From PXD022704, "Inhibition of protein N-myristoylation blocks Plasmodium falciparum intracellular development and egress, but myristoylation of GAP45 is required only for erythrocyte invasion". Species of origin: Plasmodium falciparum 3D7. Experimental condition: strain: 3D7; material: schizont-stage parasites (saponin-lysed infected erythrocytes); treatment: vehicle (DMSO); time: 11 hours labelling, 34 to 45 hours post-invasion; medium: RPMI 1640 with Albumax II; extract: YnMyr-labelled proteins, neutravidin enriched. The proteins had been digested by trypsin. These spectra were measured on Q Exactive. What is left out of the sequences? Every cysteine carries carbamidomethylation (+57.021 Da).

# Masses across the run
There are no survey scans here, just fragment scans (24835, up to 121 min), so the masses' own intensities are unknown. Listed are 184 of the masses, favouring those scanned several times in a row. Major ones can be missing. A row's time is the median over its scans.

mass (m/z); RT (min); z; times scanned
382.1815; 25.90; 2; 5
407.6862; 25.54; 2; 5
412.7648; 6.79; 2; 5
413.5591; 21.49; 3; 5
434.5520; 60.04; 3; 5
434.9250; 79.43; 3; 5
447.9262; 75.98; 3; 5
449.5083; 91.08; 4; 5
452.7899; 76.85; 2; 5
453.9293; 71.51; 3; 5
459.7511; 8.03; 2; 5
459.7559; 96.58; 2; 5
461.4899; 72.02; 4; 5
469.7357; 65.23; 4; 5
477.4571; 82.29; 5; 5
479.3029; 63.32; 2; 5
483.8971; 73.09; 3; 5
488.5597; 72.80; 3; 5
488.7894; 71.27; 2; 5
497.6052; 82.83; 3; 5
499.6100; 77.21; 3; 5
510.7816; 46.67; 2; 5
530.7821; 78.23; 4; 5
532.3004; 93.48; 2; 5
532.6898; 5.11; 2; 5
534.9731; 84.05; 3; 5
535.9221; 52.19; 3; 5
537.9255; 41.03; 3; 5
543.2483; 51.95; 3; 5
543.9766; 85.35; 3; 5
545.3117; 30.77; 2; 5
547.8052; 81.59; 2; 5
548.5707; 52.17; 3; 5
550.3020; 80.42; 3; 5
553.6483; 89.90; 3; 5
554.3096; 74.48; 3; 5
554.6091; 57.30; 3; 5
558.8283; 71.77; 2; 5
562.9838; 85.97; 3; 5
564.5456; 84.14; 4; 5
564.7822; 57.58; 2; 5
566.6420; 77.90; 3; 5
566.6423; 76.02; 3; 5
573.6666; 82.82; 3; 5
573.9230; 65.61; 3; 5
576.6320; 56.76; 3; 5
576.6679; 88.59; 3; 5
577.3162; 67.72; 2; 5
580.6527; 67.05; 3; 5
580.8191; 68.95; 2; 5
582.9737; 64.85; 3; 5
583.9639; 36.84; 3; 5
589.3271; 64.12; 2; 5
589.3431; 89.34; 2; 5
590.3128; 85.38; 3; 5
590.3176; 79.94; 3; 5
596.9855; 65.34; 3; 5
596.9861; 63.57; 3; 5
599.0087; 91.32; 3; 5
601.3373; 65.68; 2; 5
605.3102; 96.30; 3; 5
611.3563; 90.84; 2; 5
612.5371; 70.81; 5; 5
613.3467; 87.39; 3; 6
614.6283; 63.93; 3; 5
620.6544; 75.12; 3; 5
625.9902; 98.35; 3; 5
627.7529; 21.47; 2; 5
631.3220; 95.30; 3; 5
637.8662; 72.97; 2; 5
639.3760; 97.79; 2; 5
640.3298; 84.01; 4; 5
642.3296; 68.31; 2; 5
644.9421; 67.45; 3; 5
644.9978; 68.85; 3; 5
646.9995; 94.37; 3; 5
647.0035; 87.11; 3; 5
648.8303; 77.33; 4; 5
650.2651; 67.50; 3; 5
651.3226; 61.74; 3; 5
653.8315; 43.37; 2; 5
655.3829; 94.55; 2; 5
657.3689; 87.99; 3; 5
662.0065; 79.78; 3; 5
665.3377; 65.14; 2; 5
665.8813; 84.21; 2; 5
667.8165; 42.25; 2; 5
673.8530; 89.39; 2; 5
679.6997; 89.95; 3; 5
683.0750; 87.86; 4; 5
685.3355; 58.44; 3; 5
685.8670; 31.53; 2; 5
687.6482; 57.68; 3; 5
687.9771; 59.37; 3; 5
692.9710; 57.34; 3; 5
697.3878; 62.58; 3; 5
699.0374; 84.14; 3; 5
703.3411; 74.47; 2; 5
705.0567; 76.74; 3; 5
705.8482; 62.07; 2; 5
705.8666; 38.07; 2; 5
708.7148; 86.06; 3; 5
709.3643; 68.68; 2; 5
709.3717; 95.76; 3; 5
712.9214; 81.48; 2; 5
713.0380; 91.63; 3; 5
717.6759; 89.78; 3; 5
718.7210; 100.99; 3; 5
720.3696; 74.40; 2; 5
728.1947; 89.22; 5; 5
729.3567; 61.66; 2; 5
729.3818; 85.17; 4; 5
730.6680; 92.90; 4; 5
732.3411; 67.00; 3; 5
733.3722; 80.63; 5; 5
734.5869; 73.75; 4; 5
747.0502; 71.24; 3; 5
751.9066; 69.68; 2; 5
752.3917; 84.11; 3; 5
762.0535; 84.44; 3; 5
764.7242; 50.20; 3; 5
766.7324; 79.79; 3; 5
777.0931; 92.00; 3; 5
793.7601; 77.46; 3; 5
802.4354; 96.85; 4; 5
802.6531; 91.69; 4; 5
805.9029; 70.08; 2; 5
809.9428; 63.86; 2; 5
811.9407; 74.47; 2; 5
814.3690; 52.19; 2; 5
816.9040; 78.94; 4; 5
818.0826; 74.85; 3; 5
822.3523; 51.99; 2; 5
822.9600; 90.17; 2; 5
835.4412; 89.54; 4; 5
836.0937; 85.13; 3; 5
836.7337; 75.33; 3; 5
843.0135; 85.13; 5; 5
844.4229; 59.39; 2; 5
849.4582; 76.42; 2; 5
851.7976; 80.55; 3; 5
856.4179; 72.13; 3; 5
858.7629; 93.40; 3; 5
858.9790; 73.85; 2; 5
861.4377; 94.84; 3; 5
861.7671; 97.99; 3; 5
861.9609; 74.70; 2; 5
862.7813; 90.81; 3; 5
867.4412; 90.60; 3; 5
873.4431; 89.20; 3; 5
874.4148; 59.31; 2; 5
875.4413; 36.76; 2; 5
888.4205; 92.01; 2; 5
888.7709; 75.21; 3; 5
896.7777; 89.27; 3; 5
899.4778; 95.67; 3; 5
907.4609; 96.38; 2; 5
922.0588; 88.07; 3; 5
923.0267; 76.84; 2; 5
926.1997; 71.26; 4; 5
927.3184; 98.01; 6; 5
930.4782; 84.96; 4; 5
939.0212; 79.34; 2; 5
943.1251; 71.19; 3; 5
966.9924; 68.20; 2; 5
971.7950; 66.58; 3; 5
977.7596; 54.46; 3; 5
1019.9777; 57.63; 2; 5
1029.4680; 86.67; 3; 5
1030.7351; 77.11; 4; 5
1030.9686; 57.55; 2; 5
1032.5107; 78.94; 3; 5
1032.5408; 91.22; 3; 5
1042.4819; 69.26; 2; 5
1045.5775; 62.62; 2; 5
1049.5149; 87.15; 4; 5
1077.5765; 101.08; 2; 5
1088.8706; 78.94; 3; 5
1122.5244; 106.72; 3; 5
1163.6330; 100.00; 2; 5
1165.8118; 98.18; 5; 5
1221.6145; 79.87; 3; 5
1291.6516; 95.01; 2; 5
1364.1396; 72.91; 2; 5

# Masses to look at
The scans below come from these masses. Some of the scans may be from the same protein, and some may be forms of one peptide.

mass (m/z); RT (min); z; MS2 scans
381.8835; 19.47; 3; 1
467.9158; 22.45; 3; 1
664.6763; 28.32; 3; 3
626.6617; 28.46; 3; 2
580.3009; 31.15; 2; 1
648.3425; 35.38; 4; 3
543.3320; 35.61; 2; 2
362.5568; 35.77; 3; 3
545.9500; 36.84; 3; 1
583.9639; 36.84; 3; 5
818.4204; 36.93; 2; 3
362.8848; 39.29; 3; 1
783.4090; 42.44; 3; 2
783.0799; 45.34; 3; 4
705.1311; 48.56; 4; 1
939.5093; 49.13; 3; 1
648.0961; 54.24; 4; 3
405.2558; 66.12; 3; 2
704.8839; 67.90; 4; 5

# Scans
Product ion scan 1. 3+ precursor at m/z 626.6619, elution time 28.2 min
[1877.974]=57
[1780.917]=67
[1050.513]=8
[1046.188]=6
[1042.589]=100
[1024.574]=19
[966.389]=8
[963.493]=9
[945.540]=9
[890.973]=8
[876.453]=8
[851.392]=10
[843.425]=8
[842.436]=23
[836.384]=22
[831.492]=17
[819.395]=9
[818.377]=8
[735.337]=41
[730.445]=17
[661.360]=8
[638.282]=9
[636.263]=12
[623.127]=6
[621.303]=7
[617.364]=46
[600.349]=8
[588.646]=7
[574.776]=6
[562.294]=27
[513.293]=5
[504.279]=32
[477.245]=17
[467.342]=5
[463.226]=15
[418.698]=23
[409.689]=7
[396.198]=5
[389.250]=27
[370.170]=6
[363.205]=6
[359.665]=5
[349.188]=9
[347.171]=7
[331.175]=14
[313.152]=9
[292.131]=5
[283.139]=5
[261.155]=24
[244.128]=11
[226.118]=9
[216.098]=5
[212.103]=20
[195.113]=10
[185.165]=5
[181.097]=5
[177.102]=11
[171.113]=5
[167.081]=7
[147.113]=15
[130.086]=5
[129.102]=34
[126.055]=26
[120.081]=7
Assignments: 129.102 is y1-H2O; 130.086 is y1-NH3; 147.113 is y1; 177.102 is b2-H2O; 195.113 is b2; 212.103 is int(PN); 216.098 is int(NT); 244.128 is y2-NH3; 261.155 is y2; 283.139 is int(PAN); 313.152 is int(NTP); 363.205 is b4; 370.170 is int(PANS); 389.250 is y3; 477.245 is b5; 504.279 is y4; 617.364 is y5; 621.303 is b7; 730.445 is y6; 735.337 is b8; 818.377 is b9-H2O; 831.492 is y7; 836.384 is b9; 842.436 is y16++; 890.973 is y17++; 945.540 is y8; 1024.574 is y9-H2O; 1042.589 is y9; 1780.917 is y17; 1877.974 is precursor
ID: PPPANSGNTPNTLLDKNK [very high]

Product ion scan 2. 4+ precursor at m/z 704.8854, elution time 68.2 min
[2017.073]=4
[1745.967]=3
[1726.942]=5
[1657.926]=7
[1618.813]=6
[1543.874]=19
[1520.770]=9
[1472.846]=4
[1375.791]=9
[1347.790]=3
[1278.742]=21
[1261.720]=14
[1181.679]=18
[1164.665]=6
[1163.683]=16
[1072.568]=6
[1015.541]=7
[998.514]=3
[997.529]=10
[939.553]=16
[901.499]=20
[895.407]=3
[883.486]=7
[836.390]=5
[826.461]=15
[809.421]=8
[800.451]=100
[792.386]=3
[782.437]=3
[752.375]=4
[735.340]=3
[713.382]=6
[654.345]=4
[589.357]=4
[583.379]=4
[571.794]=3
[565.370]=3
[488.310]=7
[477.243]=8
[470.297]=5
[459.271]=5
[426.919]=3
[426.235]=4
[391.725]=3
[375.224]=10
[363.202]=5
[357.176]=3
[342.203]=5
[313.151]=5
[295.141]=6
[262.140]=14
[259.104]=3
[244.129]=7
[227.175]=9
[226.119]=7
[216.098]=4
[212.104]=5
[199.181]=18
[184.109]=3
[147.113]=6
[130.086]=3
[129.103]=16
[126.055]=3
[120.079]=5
Assignments: 129.103 is y1-H2O; 130.086 is y1-NH3; 147.113 is y1; 184.109 is int(NP-CO); 199.181 is a2; 212.104 is int(NP); 216.098 is int(NT); 227.175 is b2; 244.129 is y2-H2O; 259.104 is int(NSG); 262.140 is y2; 295.141 is int(NTP-H2O); 313.151 is int(NTP); 342.203 is b3; 357.176 is int(INE); 363.202 is int(PPPA); 375.224 is y3; 391.725 is y7-H2O++; 426.235 is int(PNTL); 426.919 is b11+++; 459.271 is b12+++; 470.297 is b4; 477.243 is int(PPPAN); 488.310 is y4; 565.370 is b5-H2O; 571.794 is y11-NH3++; 583.379 is b5; 589.357 is y5; 654.345 is int(PNTLLD); 782.437 is y7-H2O; 800.451 is y7; 809.421 is y16-H2O++; 826.461 is b7; 883.486 is y8-H2O; 901.499 is y8; 939.553 is b8; 997.529 is y9-H2O; 998.514 is y9-NH3; 1015.541 is y9; 1072.568 is y10; 1163.683 is b10-H2O; 1164.665 is b10-NH3; 1181.679 is b10; 1261.720 is b11-NH3; 1278.742 is b11; 1375.791 is b12; 1472.846 is b13; 1520.770 is y15-H2O; 1543.874 is b14; 1618.813 is y16-NH3; 1657.926 is b15; 1726.942 is b16-H2O; 2017.073 is b19
ID: LLDKINEIKNPPPANSGNTPNTLLDK [very high]

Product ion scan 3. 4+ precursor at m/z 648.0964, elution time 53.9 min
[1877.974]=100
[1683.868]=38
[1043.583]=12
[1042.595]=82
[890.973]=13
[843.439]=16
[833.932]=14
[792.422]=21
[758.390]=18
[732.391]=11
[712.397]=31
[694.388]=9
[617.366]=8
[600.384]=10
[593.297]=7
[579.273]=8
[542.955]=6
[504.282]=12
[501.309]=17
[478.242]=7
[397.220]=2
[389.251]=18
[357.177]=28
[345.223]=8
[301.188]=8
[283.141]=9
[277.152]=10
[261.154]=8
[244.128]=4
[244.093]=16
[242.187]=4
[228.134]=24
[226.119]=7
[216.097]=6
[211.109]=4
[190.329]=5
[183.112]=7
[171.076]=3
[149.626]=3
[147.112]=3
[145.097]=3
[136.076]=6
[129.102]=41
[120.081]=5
Against scan 1, this peptide measures about 711.39 Da heavier. The peaks in common include that scan's y1, y2, y3, y4, y5, y9 and y17++.
Assignments: 129.102 is y1-H2O; 147.112 is y1; 211.109 is b2-NH3; 216.097 is int(NT); 228.134 is b2; 242.187 is int(IK); 244.093 is int(NE); 244.128 is y2-NH3; 261.154 is y2; 283.141 is int(PAN); 357.177 is b3; 389.251 is y3; 504.282 is y4; 617.366 is y5; 694.388 is b6-H2O; 712.397 is b6; 758.390 is y14++; 792.422 is b7-NH3; 833.932 is y16-NH3++; 890.973 is y17++; 1042.595 is y9; 1683.868 is y16; 1877.974 is y18
ID: INEIKNPPPANSGNTPNTLLDKNK [very high]

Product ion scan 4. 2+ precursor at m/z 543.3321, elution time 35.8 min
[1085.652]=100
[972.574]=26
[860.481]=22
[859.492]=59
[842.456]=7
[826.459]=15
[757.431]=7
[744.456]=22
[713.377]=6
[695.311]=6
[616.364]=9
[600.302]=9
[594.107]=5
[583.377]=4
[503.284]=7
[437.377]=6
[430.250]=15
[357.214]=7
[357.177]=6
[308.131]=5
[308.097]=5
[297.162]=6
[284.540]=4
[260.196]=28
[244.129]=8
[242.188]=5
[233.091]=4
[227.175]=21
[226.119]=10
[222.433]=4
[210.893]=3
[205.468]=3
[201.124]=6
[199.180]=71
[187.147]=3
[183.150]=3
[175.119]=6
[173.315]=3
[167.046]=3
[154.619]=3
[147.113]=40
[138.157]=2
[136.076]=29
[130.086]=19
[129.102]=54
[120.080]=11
Against scan 2, the neutral mass is about 1730.86 Da lighter. Shared peaks include that scan's b2, b5, b7 and y1.
Assignments: 129.102 is y1-H2O; 130.086 is y1-NH3; 147.113 is y1; 199.180 is a2; 227.175 is b2; 242.188 is y2-H2O; 244.129 is int(DK); 260.196 is y2; 357.177 is int(INE); 357.214 is int(LDK); 430.250 is y7++; 503.284 is y4; 583.377 is b5; 616.364 is y5; 744.456 is y6; 826.459 is b7; 842.456 is y7-NH3; 859.492 is y7; 972.574 is y8; 1085.652 is precursor
ID: LLDKINEIK [very high]

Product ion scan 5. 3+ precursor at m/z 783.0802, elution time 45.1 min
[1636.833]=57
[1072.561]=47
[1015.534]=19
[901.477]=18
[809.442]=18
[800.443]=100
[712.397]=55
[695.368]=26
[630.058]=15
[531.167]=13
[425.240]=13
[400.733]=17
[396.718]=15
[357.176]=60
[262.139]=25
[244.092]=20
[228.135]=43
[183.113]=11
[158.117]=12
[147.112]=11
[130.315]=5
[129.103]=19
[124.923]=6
Relative to scan 3, this peptide measures about 242.14 Da lighter. Shared peaks include scan 3's b2, b3, b6 and y1. Moved by the same mass: that scan's y4 to 262.139 (y2 here), y9 to 800.443 (y7 here).
Assignments: 129.103 is y1-H2O; 147.112 is y1; 228.135 is b2; 244.092 is int(NE); 262.139 is y2; 357.176 is b3; 396.718 is b7-NH3++; 400.733 is y7++; 695.368 is b6-NH3; 712.397 is b6; 800.443 is y7; 809.442 is b7; 1015.534 is y9; 1072.561 is y10
ID: INEIKNPPPANSGNTPNTLLDK [high]

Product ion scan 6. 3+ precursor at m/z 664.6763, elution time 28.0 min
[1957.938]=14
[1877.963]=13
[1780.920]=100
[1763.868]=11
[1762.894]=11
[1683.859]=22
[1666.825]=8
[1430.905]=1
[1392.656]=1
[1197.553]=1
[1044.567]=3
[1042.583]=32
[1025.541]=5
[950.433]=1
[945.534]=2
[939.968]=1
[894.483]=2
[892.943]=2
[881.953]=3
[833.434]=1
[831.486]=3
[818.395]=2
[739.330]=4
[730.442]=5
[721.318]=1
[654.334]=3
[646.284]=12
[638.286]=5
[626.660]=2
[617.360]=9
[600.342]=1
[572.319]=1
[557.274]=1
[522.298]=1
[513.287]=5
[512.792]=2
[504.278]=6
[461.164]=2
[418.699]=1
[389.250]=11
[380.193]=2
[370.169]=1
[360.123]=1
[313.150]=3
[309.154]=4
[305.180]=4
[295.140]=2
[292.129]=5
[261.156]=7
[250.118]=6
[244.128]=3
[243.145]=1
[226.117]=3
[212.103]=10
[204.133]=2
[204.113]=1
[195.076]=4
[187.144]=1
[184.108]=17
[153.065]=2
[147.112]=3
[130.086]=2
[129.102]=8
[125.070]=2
Compared with scan 1, this peptide measures about 114.04 Da heavier. The peaks in common include scan 1's y3, y4, y5, y6, y7, y8, y9 and y17. Moved by the same mass: scan 1's b2 to 309.154 (b3 here), b9 to 950.433 (b10 here).
Assignments: 129.102 is y1-H2O; 130.086 is y1-NH3; 147.112 is y1; 184.108 is a2; 195.076 is b2-NH3; 212.103 is b2; 243.145 is y2-H2O; 244.128 is y2-NH3; 261.156 is y2; 292.129 is b3-NH3; 295.140 is int(NTP-H2O); 309.154 is b3; 313.150 is int(NTP); 370.169 is int(PANS); 380.193 is int(PPAN); 389.250 is y3; 504.278 is y4; 512.792 is y9-H2O++; 513.287 is y9-NH3++; 572.319 is y10++; 600.342 is y5-NH3; 617.360 is y5; 626.660 is y18+++; 730.442 is y6; 831.486 is y7; 833.434 is y16-H2O++; 881.953 is y17-H2O++; 945.534 is y8; 950.433 is b10; 1042.583 is y9; 1666.825 is y16-NH3; 1683.859 is y16; 1762.894 is y17-H2O; 1763.868 is y17-NH3; 1780.920 is y17; 1877.963 is y18
ID: NPPPANSGNTPNTLLDKNK [very high]

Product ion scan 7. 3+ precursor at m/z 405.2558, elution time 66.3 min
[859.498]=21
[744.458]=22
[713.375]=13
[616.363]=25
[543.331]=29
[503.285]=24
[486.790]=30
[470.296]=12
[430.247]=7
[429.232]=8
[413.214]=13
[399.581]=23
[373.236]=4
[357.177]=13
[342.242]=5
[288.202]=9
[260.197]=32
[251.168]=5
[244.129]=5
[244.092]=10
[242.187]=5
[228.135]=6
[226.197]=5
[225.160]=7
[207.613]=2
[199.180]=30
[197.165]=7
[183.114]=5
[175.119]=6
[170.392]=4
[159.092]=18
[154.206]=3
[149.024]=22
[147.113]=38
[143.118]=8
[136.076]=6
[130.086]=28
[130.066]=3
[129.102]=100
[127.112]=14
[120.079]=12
Compared with scan 4, the neutral mass is about 128.10 Da heavier. The peaks in common include that scan's y1, y2, y4, y5, y6, y7 and y7++.
Assignments: 129.102 is y1-H2O; 130.086 is y1-NH3; 147.113 is y1; 225.160 is b2-NH3; 228.135 is int(IN); 242.187 is b2; 244.092 is int(NE); 244.129 is int(DK); 260.197 is y2; 357.177 is int(INE); 399.581 is precursor-NH3+++; 430.247 is y7++; 470.296 is b4; 486.790 is y8++; 503.285 is y4; 543.331 is y9++; 616.363 is y5; 744.458 is y6; 859.498 is y7
ID: KLLDKINEIK [very high]

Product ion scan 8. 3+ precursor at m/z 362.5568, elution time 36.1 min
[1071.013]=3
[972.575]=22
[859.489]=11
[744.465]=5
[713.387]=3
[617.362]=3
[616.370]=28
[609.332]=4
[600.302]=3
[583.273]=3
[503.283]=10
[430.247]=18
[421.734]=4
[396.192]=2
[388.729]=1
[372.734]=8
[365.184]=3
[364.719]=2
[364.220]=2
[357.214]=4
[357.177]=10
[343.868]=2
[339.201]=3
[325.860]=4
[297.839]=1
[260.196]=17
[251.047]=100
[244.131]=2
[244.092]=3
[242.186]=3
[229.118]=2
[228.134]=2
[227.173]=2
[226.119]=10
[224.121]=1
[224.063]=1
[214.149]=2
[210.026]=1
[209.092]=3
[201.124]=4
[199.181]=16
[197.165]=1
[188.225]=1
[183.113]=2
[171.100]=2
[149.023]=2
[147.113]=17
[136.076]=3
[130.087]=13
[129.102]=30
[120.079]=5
Same neutral mass as scan 4, in a different charge state and at about the same time. Recurring here: scan 4's y1, y2, y4, y5, y6, y7, y7++ and y8.
Assignments: 129.102 is y1-H2O; 130.087 is y1-NH3; 147.113 is y1; 199.181 is a2; 201.124 is int(LD-CO); 227.173 is b2; 228.134 is int(IN); 229.118 is int(LD); 242.186 is y2-H2O; 244.092 is int(NE); 244.131 is int(DK); 260.196 is y2; 357.177 is int(INE); 357.214 is int(LDK); 364.220 is y6-NH3++; 372.734 is y6++; 421.734 is y7-NH3++; 430.247 is y7++; 503.283 is y4; 616.370 is y5; 744.465 is y6; 859.489 is y7; 972.575 is y8
ID: LLDKINEIK [very high]

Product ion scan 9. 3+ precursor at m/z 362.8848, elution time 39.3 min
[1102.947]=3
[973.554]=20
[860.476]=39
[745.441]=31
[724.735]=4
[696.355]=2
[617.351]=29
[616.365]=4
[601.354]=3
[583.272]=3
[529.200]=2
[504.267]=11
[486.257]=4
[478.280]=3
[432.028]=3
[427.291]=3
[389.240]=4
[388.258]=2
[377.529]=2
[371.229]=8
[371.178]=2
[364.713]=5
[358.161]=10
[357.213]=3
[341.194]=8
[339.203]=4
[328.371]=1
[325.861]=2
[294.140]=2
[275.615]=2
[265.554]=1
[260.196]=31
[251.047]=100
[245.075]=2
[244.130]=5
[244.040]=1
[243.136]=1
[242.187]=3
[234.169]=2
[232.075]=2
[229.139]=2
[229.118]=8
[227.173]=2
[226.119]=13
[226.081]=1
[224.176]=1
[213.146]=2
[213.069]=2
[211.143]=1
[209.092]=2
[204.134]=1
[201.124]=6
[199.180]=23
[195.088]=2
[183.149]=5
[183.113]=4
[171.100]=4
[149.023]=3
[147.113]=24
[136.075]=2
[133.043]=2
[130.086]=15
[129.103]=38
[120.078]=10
Compared with scan 4, the neutral mass is about 0.98 Da heavier. Recurring here: scan 4's b2, y1 and y2. Moved by the same mass: scan 4's y4 to 504.267, y5 to 617.351, y6 to 745.441, y7 to 860.476, y8 to 973.554.
Assignments: 129.103 is y1-H2O; 130.086 is y1-NH3; 147.113 is y1; 199.180 is a2; 201.124 is int(LD-CO); 227.173 is b2; 229.118 is int(LD); 242.187 is y2-H2O; 243.136 is int(EI); 244.130 is int(DK); 245.075 is int(N[Deamidated]E); 260.196 is y2; 341.194 is b6-NH3++; 357.213 is precursor-NH3+++; 358.161 is int(IN[Deamidated]E); 364.713 is y6-NH3++; 371.229 is y3-H2O; 389.240 is y3; 478.280 is y8-H2O++; 486.257 is y4-H2O; 504.267 is y4; 617.351 is y5; 745.441 is y6; 860.476 is y7; 973.554 is y8
ID: LLDKIN[Deamidated]EIK [very high]

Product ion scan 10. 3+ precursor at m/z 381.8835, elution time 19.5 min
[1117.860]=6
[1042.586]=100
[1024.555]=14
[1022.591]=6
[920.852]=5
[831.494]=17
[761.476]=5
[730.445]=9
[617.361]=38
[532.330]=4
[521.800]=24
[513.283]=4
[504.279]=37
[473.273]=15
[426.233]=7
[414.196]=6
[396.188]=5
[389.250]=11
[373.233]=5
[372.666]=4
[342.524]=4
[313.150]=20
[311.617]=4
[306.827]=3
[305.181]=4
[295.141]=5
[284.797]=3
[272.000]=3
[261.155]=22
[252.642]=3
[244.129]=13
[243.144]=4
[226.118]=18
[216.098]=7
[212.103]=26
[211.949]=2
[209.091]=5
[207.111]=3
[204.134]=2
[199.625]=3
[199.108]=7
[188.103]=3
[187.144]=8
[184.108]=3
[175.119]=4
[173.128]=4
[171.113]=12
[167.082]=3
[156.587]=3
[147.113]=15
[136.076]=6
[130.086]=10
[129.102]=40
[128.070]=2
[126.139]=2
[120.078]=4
Against scan 1, this peptide measures about 734.34 Da lighter. Recurring here: scan 1's y1, y2, y3, y4, y5, y6, y7 and y9.
Assignments: 129.102 is y1-H2O; 130.086 is y1-NH3; 147.113 is y1; 171.113 is a2; 184.108 is int(PN-CO); 188.103 is int(NT-CO); 199.108 is b2; 212.103 is int(PN); 216.098 is int(NT); 243.144 is y2-H2O; 244.129 is y2-NH3; 252.642 is y4++; 261.155 is y2; 295.141 is b3-H2O; 313.150 is b3; 389.250 is y3; 396.188 is b4-H2O; 414.196 is b4; 426.233 is int(PNTL); 473.273 is y8++; 504.279 is y4; 513.283 is y9-NH3++; 521.800 is y9++; 617.361 is y5; 730.445 is y6; 831.494 is y7; 1042.586 is y9
ID: TPNTLLDKNK [very high]

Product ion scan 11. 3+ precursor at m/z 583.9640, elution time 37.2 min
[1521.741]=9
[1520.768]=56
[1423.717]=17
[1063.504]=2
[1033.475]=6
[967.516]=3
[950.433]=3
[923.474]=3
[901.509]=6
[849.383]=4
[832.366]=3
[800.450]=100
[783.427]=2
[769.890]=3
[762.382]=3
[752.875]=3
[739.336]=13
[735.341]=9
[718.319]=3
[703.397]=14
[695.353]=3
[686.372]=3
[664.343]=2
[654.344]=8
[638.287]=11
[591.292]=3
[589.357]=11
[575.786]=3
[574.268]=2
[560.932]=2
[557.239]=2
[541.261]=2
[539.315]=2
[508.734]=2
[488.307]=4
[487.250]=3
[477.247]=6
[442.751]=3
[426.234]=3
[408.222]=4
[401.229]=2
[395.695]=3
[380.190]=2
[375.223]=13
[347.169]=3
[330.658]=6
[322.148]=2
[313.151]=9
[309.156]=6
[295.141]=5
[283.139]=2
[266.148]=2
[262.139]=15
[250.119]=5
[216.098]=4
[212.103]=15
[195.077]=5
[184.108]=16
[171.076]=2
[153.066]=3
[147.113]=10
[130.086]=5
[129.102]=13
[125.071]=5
Against scan 6, this peptide measures about 242.14 Da lighter. Recurring here: scan 6's b2, b3, b10 and y1. Shifted by that mass: that scan's y4 to 262.139 (y2 here), y5 to 375.223 (y3 here), y6 to 488.307 (y4 here), y7 to 589.357 (y5 here), y8 to 703.397 (y6 here).
Assignments: 129.102 is y1-H2O; 130.086 is y1-NH3; 147.113 is y1; 184.108 is a2; 195.077 is b2-NH3; 212.103 is b2; 216.098 is int(NT); 262.139 is y2; 266.148 is int(PPA); 283.139 is int(PAN); 295.141 is int(NTP-H2O); 309.156 is b3; 313.151 is int(NTP); 375.223 is y3; 380.190 is int(PPAN); 426.234 is int(PNTL); 477.247 is b5; 488.307 is y4; 539.315 is int(PNTLL); 574.268 is b6-NH3; 589.357 is y5; 591.292 is b6; 654.344 is int(PNTLLD); 686.372 is y6-NH3; 703.397 is y6; 718.319 is b8-NH3; 735.341 is b8; 769.890 is y15++; 783.427 is y7-NH3; 800.450 is y7; 832.366 is b9-NH3; 849.383 is b9; 950.433 is b10; 1423.717 is y14-H2O; 1520.768 is y15-H2O; 1521.741 is y15-NH3
ID: NPPPANSGNTPNTLLDK [very high]

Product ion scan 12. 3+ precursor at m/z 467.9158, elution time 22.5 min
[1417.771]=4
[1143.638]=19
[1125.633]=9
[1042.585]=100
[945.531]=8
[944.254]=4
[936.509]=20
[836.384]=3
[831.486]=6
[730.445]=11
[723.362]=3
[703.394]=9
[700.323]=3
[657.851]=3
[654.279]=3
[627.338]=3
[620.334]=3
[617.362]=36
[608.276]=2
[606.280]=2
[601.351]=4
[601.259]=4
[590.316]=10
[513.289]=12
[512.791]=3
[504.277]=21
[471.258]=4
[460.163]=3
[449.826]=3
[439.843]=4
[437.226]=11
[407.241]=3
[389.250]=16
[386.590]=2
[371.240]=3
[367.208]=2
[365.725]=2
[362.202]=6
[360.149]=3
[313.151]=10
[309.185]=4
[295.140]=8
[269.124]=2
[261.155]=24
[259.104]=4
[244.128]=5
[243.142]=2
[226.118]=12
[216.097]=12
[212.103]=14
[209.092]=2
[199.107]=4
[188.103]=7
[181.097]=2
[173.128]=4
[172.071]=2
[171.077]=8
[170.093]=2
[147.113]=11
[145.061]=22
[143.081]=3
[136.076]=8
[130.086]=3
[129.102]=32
Against scan 10, the neutral mass is about 258.10 Da heavier. Recurring here: that scan's y1, y2, y3, y4, y5, y6, y7 and y9.
Assignments: 129.102 is y1-H2O; 130.086 is y1-NH3; 145.061 is b2; 147.113 is y1; 172.071 is int(GN); 181.097 is int(TP-H2O); 188.103 is int(NT-CO); 199.107 is int(TP); 212.103 is int(PN); 216.097 is int(NT); 244.128 is y2-NH3; 259.104 is b3; 261.155 is y2; 295.140 is int(NTP-H2O); 309.185 is y5++; 313.151 is int(NTP); 360.149 is b4; 365.725 is y6++; 371.240 is y3-H2O; 389.250 is y3; 407.241 is y7-H2O++; 471.258 is int(LDKN); 504.277 is y4; 512.791 is y9-H2O++; 513.289 is y9-NH3++; 617.362 is y5; 620.334 is y11-H2O++; 654.279 is b7-H2O; 657.851 is y12++; 730.445 is y6; 831.486 is y7; 945.531 is y8; 1042.585 is y9; 1125.633 is y10-H2O; 1143.638 is y10
ID: SGNTPNTLLDKNK [very high]

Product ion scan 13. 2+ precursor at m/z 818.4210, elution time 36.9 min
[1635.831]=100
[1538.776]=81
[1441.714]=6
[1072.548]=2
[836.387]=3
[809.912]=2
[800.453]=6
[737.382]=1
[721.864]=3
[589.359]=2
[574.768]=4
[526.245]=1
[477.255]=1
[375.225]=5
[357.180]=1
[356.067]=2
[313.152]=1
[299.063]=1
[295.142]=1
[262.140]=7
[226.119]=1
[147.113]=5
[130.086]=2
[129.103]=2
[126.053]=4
Relative to scan 11, this peptide measures about 114.04 Da lighter. Recurring here: that scan's y1, y2, y3, y5 and y7. Moved by the same mass: that scan's b10 to 836.387 (b9 here).
Assignments: 129.103 is y1-H2O; 130.086 is y1-NH3; 147.113 is y1; 262.140 is y2; 295.142 is int(NTP-H2O); 313.152 is int(NTP); 375.225 is y3; 589.359 is y5; 800.453 is y7; 809.912 is precursor-NH3++; 836.387 is b9; 1072.548 is y10; 1441.714 is y14; 1538.776 is y15; 1635.831 is precursor
ID: PPPANSGNTPNTLLDK [very high]

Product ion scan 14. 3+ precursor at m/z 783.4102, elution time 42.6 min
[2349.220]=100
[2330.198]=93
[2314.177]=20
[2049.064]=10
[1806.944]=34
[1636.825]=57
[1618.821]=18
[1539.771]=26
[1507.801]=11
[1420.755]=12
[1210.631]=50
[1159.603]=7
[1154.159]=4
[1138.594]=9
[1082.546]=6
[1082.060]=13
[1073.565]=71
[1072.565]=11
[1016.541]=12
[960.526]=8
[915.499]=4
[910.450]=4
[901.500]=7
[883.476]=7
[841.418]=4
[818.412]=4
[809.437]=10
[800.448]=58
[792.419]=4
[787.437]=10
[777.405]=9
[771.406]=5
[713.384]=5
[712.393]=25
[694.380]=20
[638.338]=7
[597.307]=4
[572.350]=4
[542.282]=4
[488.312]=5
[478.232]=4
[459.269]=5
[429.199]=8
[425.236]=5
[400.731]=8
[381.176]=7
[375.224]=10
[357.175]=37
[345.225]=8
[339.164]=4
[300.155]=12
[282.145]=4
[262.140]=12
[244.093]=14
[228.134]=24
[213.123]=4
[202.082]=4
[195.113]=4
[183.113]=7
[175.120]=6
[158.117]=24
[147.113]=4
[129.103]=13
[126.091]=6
Assignments: 129.103 is y1-H2O; 147.113 is y1; 195.113 is int(PP); 202.082 is int(NS); 228.134 is b2; 244.093 is int(NE); 262.140 is y2; 339.164 is b3-H2O; 357.175 is b3; 375.224 is y3; 400.731 is y7++; 488.312 is y4; 638.338 is b12++; 694.380 is b6-H2O; 712.393 is b6; 777.405 is precursor-H2O+++; 792.419 is b7-NH3; 800.448 is y7; 883.476 is y8-H2O; 901.500 is y8; 1016.541 is y9; 1073.565 is y10; 1539.771 is y15; 1618.821 is y16-H2O; 1636.825 is y16
ID: INEIKNPPPANSGN[Deamidated]TPNTLLDK [low]; or INEIKNPPPAN[Deamidated]SGNTPNTLLDK [very low]; or INEIKNPPPANSGNTPNTLLDK selected as M+1 [very low]

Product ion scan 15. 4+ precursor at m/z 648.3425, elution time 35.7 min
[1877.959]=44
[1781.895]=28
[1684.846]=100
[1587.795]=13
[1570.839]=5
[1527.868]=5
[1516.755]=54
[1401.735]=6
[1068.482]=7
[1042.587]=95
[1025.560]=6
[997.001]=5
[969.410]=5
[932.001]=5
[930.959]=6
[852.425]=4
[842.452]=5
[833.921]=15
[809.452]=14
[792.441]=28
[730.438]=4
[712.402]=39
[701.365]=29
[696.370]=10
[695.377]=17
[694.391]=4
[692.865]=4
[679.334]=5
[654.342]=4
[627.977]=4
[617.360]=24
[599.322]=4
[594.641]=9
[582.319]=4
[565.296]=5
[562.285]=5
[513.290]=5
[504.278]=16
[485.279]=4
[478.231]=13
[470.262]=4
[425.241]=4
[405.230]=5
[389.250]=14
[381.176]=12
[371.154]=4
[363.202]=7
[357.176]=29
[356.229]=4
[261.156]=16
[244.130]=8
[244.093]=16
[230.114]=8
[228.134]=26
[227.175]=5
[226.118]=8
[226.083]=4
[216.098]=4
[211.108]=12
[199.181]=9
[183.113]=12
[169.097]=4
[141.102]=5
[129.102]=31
Against scan 3, this peptide measures about 0.98 Da heavier. The peaks in common include that scan's b2, b3, b6, y2, y3, y4, y5 and y9. Shifted by that mass: that scan's y16 to 1684.846.
Assignments: 129.102 is y1-H2O; 141.102 is int(PA-CO); 169.097 is int(PA); 199.181 is int(LL-CO); 211.108 is b2-NH3; 216.098 is int(NT); 226.083 is int(NE-H2O); 227.175 is int(LL); 228.134 is b2; 244.093 is int(NE); 244.130 is y2-NH3; 261.156 is y2; 356.229 is int(IKN); 357.176 is b3; 363.202 is int(PPPA); 371.154 is int(PAN[Deamidated]S); 381.176 is int(PPAN[Deamidated]); 389.250 is y3; 405.230 is b7++; 470.262 is b4; 478.231 is int(PPPAN[Deamidated]); 504.278 is y4; 513.290 is y9-NH3++; 562.285 is y16+++; 594.641 is y17+++; 617.360 is y5; 654.342 is int(PNTLLD); 692.865 is y13-NH3++; 694.391 is b6-H2O; 695.377 is b6-NH3; 701.365 is y13++; 712.402 is b6; 730.438 is y6; 809.452 is b7; 833.921 is y16-H2O++; 930.959 is b18++; 997.001 is y19++; 1025.560 is y9-NH3; 1042.587 is y9; 1401.735 is y13; 1516.755 is y14; 1587.795 is y15; 1684.846 is y16; 1781.895 is y17
ID: INEIKNPPPAN[Deamidated]SGNTPNTLLDKNK [high]

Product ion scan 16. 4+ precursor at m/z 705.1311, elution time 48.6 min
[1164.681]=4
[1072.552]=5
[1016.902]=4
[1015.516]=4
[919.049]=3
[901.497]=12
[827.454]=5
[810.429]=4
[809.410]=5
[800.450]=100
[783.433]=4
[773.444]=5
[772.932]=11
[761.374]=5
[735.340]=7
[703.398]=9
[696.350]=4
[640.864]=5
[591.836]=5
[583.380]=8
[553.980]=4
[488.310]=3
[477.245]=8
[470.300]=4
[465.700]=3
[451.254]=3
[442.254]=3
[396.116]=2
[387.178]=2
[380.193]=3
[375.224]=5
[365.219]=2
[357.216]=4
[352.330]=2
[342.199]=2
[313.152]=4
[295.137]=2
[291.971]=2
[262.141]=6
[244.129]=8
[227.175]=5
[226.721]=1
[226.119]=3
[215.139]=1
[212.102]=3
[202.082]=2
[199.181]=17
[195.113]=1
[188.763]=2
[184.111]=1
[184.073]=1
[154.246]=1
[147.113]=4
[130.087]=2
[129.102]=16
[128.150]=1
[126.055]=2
Against scan 2, the neutral mass is about 0.98 Da heavier. The peaks in common include that scan's b5, y1, y2, y3, y4, y7, y8 and y10. Shifted by that mass: that scan's b7 to 827.454.
Assignments: 129.102 is y1-H2O; 130.087 is y1-NH3; 147.113 is y1; 184.073 is int(NS-H2O); 195.113 is int(PP); 199.181 is a2; 202.082 is int(NS); 212.102 is int(NP); 215.139 is int(TL); 227.175 is b2; 244.129 is y2-H2O; 262.141 is y2; 295.137 is int(NTP-H2O); 313.152 is int(NTP); 342.199 is b3; 357.216 is y3-H2O; 375.224 is y3; 380.193 is int(PPAN); 442.254 is y8-H2O++; 451.254 is y8++; 470.300 is b4; 477.245 is int(PPPAN); 488.310 is y4; 583.380 is b5; 591.836 is b10++; 703.398 is y6; 761.374 is y15-NH3++; 772.932 is b14++; 783.433 is y7-NH3; 800.450 is y7; 809.410 is y16-H2O++; 810.429 is b7-NH3; 827.454 is b7; 901.497 is y8; 1072.552 is y10; 1164.681 is b10-H2O
ID: LLDKIN[Deamidated]EIKNPPPANSGNTPNTLLDK [high]; or LLDKINEIKN[Deamidated]PPPANSGNTPNTLLDK [very low]

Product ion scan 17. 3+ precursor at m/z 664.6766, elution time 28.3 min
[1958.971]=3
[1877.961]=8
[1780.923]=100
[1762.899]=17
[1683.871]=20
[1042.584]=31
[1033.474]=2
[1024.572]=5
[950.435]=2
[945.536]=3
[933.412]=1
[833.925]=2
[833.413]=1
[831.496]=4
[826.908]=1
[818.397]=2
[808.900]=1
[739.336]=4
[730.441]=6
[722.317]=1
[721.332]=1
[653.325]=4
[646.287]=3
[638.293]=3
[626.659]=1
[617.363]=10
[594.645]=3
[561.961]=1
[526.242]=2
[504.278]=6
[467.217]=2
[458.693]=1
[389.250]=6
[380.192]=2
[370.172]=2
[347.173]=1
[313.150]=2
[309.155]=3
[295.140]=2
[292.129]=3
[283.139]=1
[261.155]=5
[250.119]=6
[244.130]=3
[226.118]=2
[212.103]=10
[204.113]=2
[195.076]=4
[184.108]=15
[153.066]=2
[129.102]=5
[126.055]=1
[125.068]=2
The same precursor as scan 6 and at about the same time. Shared peaks include scan 6's y6, y7, y8, y9, y16, y17, y18 and y18+++.
Assignments: 129.102 is y1-H2O; 184.108 is a2; 195.076 is b2-NH3; 212.103 is b2; 244.130 is y2-NH3; 261.155 is y2; 283.139 is int(PAN); 292.129 is b3-NH3; 295.140 is int(NTP-H2O); 309.155 is b3; 313.150 is int(NTP); 370.172 is int(PANS); 380.192 is int(PPAN); 389.250 is y3; 504.278 is y4; 561.961 is y16+++; 617.363 is y5; 626.659 is y18+++; 730.441 is y6; 831.496 is y7; 833.925 is y16-NH3++; 933.412 is b10-NH3; 945.536 is y8; 950.435 is b10; 1024.572 is y9-H2O; 1042.584 is y9; 1683.871 is y16; 1762.899 is y17-H2O; 1780.923 is y17; 1877.961 is y18
ID: NPPPANSGNTPNTLLDKNK [very high]

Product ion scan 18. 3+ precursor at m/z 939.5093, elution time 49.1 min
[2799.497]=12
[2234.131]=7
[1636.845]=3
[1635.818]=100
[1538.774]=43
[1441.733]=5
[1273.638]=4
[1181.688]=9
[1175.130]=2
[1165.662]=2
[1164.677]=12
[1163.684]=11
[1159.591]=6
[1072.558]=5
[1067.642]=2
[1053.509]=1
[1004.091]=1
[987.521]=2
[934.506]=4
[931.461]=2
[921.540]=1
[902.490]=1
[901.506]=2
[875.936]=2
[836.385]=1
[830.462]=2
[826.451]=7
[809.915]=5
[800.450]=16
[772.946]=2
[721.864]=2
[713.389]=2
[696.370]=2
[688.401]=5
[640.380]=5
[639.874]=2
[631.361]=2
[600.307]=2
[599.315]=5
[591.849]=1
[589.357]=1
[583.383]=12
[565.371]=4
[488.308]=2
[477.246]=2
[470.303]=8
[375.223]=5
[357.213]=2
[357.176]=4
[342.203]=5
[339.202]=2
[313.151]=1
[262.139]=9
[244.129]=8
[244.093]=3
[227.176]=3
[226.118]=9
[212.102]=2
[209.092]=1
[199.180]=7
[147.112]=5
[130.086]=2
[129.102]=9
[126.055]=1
The same neutral mass as scan 2, at another charge, but 19 min earlier. Shared peaks include that scan's y1, y2, y3, y4, y5, y7, y8 and y10.
Assignments: 129.102 is y1-H2O; 130.086 is y1-NH3; 147.112 is y1; 199.180 is a2; 212.102 is int(NP); 227.176 is b2; 244.093 is int(NE); 244.129 is y2-H2O; 262.139 is y2; 313.151 is int(NTP); 342.203 is b3; 357.176 is int(INE); 357.213 is y3-H2O; 375.223 is y3; 470.303 is b4; 477.246 is int(PPPAN); 488.308 is y4; 565.371 is b5-H2O; 583.383 is b5; 589.357 is y5; 631.361 is b11-NH3++; 639.874 is b11++; 688.401 is b12++; 800.450 is y7; 809.915 is y16-NH3++; 826.451 is b7; 901.506 is y8; 921.540 is b8-H2O; 987.521 is y19-NH3++; 1067.642 is b9; 1072.558 is y10; 1159.591 is y11; 1163.684 is b10-H2O; 1164.677 is b10-NH3; 1181.688 is b10; 1273.638 is y12; 1441.733 is y14; 1538.774 is y15; 1635.818 is y16; 2234.131 is y21
ID: LLDKINEIKNPPPANSGNTPNTLLDK [very high]

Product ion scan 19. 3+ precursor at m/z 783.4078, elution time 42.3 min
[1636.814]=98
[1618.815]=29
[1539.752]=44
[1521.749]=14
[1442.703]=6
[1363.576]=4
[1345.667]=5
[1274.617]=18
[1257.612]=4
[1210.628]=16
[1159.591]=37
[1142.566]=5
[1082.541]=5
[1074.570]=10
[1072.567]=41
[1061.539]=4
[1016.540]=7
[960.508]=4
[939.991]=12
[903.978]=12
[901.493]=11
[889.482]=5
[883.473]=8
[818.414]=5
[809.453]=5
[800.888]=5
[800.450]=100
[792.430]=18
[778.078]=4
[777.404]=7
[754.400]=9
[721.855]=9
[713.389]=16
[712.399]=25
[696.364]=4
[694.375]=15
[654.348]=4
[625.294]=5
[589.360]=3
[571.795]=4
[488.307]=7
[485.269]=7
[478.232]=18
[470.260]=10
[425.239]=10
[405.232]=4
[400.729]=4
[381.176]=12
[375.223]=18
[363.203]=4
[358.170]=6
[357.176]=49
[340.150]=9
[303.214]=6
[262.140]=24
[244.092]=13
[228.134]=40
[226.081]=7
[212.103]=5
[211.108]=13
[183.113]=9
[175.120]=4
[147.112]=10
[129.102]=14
Against scan 5, the neutral mass is about 0.98 Da heavier. Shared peaks include that scan's b3, b6, b7, y1, y2, y7, y7++ and y10.
Assignments: 129.102 is y1-H2O; 147.112 is y1; 211.108 is b2-NH3; 212.103 is int(NP); 226.081 is int(NE-H2O); 228.134 is b2; 244.092 is int(NE); 262.140 is y2; 340.150 is b3-NH3; 357.176 is b3; 363.203 is int(PPPA); 375.223 is y3; 381.176 is int(PPAN[Deamidated]); 400.729 is y7++; 405.232 is b7++; 470.260 is b4; 478.232 is int(PPPAN[Deamidated]); 485.269 is int(NEIK); 488.307 is y4; 571.795 is y11-NH3++; 589.360 is y5; 654.348 is int(PNTLLD); 712.399 is b6; 721.855 is y14++; 777.404 is precursor-H2O+++; 792.430 is b7-NH3; 800.450 is y7; 809.453 is b7; 883.473 is y8-H2O; 889.482 is b8-NH3; 901.493 is y8; 939.991 is y18++; 1072.567 is y10; 1142.566 is y11-NH3; 1159.591 is y11; 1257.612 is y12-NH3; 1274.617 is y12; 1345.667 is y13; 1442.703 is y14; 1521.749 is y15-H2O; 1539.752 is y15; 1618.815 is y16-H2O; 1636.814 is y16
ID: INEIKNPPPAN[Deamidated]SGNTPNTLLDK [very high]

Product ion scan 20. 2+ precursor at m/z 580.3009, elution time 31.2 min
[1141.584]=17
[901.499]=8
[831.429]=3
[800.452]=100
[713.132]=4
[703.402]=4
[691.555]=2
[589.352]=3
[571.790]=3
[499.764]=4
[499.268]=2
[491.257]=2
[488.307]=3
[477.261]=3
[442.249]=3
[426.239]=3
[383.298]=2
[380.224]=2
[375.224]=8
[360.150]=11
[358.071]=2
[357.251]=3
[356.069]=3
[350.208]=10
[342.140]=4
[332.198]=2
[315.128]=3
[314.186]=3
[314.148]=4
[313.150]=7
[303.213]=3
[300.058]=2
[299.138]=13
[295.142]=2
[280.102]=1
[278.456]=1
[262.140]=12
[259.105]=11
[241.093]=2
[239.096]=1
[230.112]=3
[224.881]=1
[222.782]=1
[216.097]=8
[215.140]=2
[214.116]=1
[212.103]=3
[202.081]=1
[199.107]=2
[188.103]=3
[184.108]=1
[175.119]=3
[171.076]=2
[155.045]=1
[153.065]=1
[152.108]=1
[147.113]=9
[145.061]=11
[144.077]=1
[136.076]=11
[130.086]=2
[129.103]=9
Against scan 12, this peptide measures about 242.14 Da lighter. The peaks in common include that scan's b2, b3, b4 and y1. Shifted by that mass: scan 12's y4 to 262.140 (y2 here), y5 to 375.224 (y3 here), y6 to 488.307 (y4 here), y7 to 589.352 (y5 here), y8 to 703.402 (y6 here).
Assignments: 129.103 is y1-H2O; 130.086 is y1-NH3; 145.061 is b2; 147.113 is y1; 184.108 is int(PN-CO); 188.103 is int(NT-CO); 199.107 is int(TP); 212.103 is int(PN); 215.140 is int(TL); 216.097 is int(NT); 241.093 is b3-H2O; 259.105 is b3; 262.140 is y2; 295.142 is int(NTP-H2O); 313.150 is int(NTP); 342.140 is b4-H2O; 360.150 is b4; 375.224 is y3; 442.249 is y8-H2O++; 488.307 is y4; 499.268 is y9-H2O++; 499.764 is y9-NH3++; 571.790 is precursor-NH3++; 589.352 is y5; 703.402 is y6; 800.452 is y7; 901.499 is y8
ID: SGNTPNTLLDK [very high]

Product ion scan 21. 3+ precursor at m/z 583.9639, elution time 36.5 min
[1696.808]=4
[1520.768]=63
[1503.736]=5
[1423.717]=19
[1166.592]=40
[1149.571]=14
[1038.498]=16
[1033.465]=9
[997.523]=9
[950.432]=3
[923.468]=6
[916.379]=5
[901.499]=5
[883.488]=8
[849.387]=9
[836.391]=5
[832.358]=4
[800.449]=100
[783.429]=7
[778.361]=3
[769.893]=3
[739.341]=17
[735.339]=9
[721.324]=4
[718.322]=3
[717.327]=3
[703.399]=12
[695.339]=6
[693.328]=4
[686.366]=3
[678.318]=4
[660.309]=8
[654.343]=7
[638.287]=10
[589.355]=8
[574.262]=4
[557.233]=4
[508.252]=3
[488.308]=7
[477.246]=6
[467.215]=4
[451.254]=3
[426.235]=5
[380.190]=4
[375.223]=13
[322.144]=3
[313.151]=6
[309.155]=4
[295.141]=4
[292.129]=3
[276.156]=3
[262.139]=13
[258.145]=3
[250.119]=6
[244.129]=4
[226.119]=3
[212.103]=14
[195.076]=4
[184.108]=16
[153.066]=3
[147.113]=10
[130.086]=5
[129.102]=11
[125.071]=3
Same precursor as scan 11. Recurring here: that scan's y1, y2, y3, y4, y5, y6, y7 and y15++.
Assignments: 129.102 is y1-H2O; 130.086 is y1-NH3; 147.113 is y1; 184.108 is a2; 195.076 is b2-NH3; 212.103 is b2; 244.129 is y2-H2O; 262.139 is y2; 292.129 is b3-NH3; 295.141 is int(NTP-H2O); 309.155 is b3; 313.151 is int(NTP); 375.223 is y3; 380.190 is int(PPAN); 426.235 is int(PNTL); 451.254 is y8++; 477.246 is b5; 488.308 is y4; 574.262 is b6-NH3; 589.355 is y5; 654.343 is int(PNTLLD); 660.309 is b7-H2O; 678.318 is b7; 686.366 is y6-NH3; 703.399 is y6; 717.327 is b8-H2O; 718.322 is b8-NH3; 735.339 is b8; 769.893 is y15++; 783.429 is y7-NH3; 800.449 is y7; 832.358 is b9-NH3; 849.387 is b9; 883.488 is y8-H2O; 901.499 is y8; 950.432 is b10; 997.523 is y9-H2O; 1423.717 is y14-H2O; 1520.768 is y15-H2O
ID: NPPPANSGNTPNTLLDK [very high]

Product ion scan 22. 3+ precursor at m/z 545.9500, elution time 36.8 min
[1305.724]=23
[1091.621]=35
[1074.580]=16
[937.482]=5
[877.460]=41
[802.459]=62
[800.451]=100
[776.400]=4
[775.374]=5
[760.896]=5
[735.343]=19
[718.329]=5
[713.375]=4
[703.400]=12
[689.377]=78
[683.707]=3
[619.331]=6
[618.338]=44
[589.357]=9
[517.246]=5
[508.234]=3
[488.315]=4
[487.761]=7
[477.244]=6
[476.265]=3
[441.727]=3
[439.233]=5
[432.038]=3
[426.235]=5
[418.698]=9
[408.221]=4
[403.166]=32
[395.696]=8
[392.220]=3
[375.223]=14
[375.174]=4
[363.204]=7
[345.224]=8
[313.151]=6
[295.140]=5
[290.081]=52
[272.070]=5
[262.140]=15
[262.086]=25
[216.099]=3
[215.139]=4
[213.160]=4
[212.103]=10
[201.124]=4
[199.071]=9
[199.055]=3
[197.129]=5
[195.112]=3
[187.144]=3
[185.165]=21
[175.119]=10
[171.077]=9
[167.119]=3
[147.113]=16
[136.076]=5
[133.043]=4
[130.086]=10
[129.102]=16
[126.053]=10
Same neutral mass as scan 13, in a different charge state and at about the same time. Shared peaks include that scan's y1, y2, y3, y5 and y7.
Assignments: 129.102 is y1-H2O; 130.086 is y1-NH3; 147.113 is y1; 167.119 is a2; 195.112 is b2; 262.140 is y2; 295.140 is int(NTP-H2O); 313.151 is int(NTP); 363.204 is b4; 375.223 is y3; 392.220 is y7-NH3++; 426.235 is int(PNTL); 477.244 is b5; 488.315 is y4; 589.357 is y5; 703.400 is y6; 735.343 is b8; 760.896 is y15-H2O++; 800.451 is y7
ID: PPPANSGNTPNTLLDK [very high]

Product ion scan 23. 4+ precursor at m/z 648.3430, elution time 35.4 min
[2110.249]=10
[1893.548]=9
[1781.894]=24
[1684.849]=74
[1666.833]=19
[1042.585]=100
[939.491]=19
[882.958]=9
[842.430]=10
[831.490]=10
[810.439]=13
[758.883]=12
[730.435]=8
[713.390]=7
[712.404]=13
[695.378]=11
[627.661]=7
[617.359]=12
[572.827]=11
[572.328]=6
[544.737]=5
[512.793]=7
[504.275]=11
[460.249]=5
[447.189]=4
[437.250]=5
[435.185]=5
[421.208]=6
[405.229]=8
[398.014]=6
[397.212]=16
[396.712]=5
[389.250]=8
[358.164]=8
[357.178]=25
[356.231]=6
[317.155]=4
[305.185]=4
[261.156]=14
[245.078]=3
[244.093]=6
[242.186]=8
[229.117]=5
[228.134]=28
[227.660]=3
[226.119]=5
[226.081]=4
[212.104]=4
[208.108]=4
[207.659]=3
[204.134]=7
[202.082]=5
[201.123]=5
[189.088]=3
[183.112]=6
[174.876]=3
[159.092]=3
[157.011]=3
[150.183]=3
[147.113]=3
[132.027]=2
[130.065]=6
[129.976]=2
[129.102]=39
Assignments: 129.102 is y1-H2O; 147.113 is y1; 201.123 is int(LD-CO); 202.082 is int(NS); 212.104 is int(PN); 226.081 is int(NE-H2O); 228.134 is b2; 229.117 is int(LD); 242.186 is int(IK); 244.093 is int(NE); 261.156 is y2; 357.178 is b3; 389.250 is y3; 396.712 is b7-H2O++; 397.212 is b7-NH3++; 504.275 is y4; 512.793 is y9-H2O++; 572.328 is y10++; 617.359 is y5; 695.378 is b6-H2O; 713.390 is b6; 730.435 is y6; 810.439 is b7; 831.490 is y7; 842.430 is y16++; 939.491 is y18++; 1042.585 is y9; 1666.833 is y16-NH3
ID: INEIKN[Deamidated]PPPANSGNTPNTLLDKNK [low]; or INEIKNPPPAN[Deamidated]SGNTPNTLLDKNK [very low]; or INEIKNPPPANSGN[Deamidated]TPNTLLDKNK [very low]

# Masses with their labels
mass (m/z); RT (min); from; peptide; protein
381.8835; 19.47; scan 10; TPNTLLDKNK; MSP1
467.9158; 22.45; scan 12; SGNTPNTLLDKNK; MSP1
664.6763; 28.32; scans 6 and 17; NPPPANSGNTPNTLLDKNK; MSP1
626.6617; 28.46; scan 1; PPPANSGNTPNTLLDKNK; MSP1
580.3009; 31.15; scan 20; SGNTPNTLLDK; MSP1
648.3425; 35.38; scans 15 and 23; INEIKNPPPAN[Deamidated]SGNTPNTLLDKNK; MSP1
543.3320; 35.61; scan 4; LLDKINEIK; MSP1
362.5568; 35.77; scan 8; LLDKINEIK; MSP1
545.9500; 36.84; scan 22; PPPANSGNTPNTLLDK; MSP1
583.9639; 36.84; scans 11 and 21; NPPPANSGNTPNTLLDK; MSP1
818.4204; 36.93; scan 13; PPPANSGNTPNTLLDK; MSP1
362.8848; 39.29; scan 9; LLDKIN[Deamidated]EIK; MSP1
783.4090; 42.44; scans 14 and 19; INEIKNPPPAN[Deamidated]SGNTPNTLLDK; MSP1
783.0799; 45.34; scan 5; INEIKNPPPANSGNTPNTLLDK; MSP1
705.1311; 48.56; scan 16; LLDKIN[Deamidated]EIKNPPPANSGNTPNTLLDK (site uncertain); MSP1
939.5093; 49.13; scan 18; LLDKINEIKNPPPANSGNTPNTLLDK; MSP1
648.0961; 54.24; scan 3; INEIKNPPPANSGNTPNTLLDKNK; MSP1
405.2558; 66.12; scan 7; KLLDKINEIK; MSP1
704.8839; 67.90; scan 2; LLDKINEIKNPPPANSGNTPNTLLDK; MSP1

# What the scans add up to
- Scans 1, 2, 3, 4, 5, 6, 7, 8, 9, 10, 11, 12, 13, 14, 15, 16, 17, 18, 19, 20, 21, 22 and 23: 12 peptides of Merozoite surface protein 1 (MSP1, Q8I0U8). These scans cover residues 332-360 of its 1720 residues.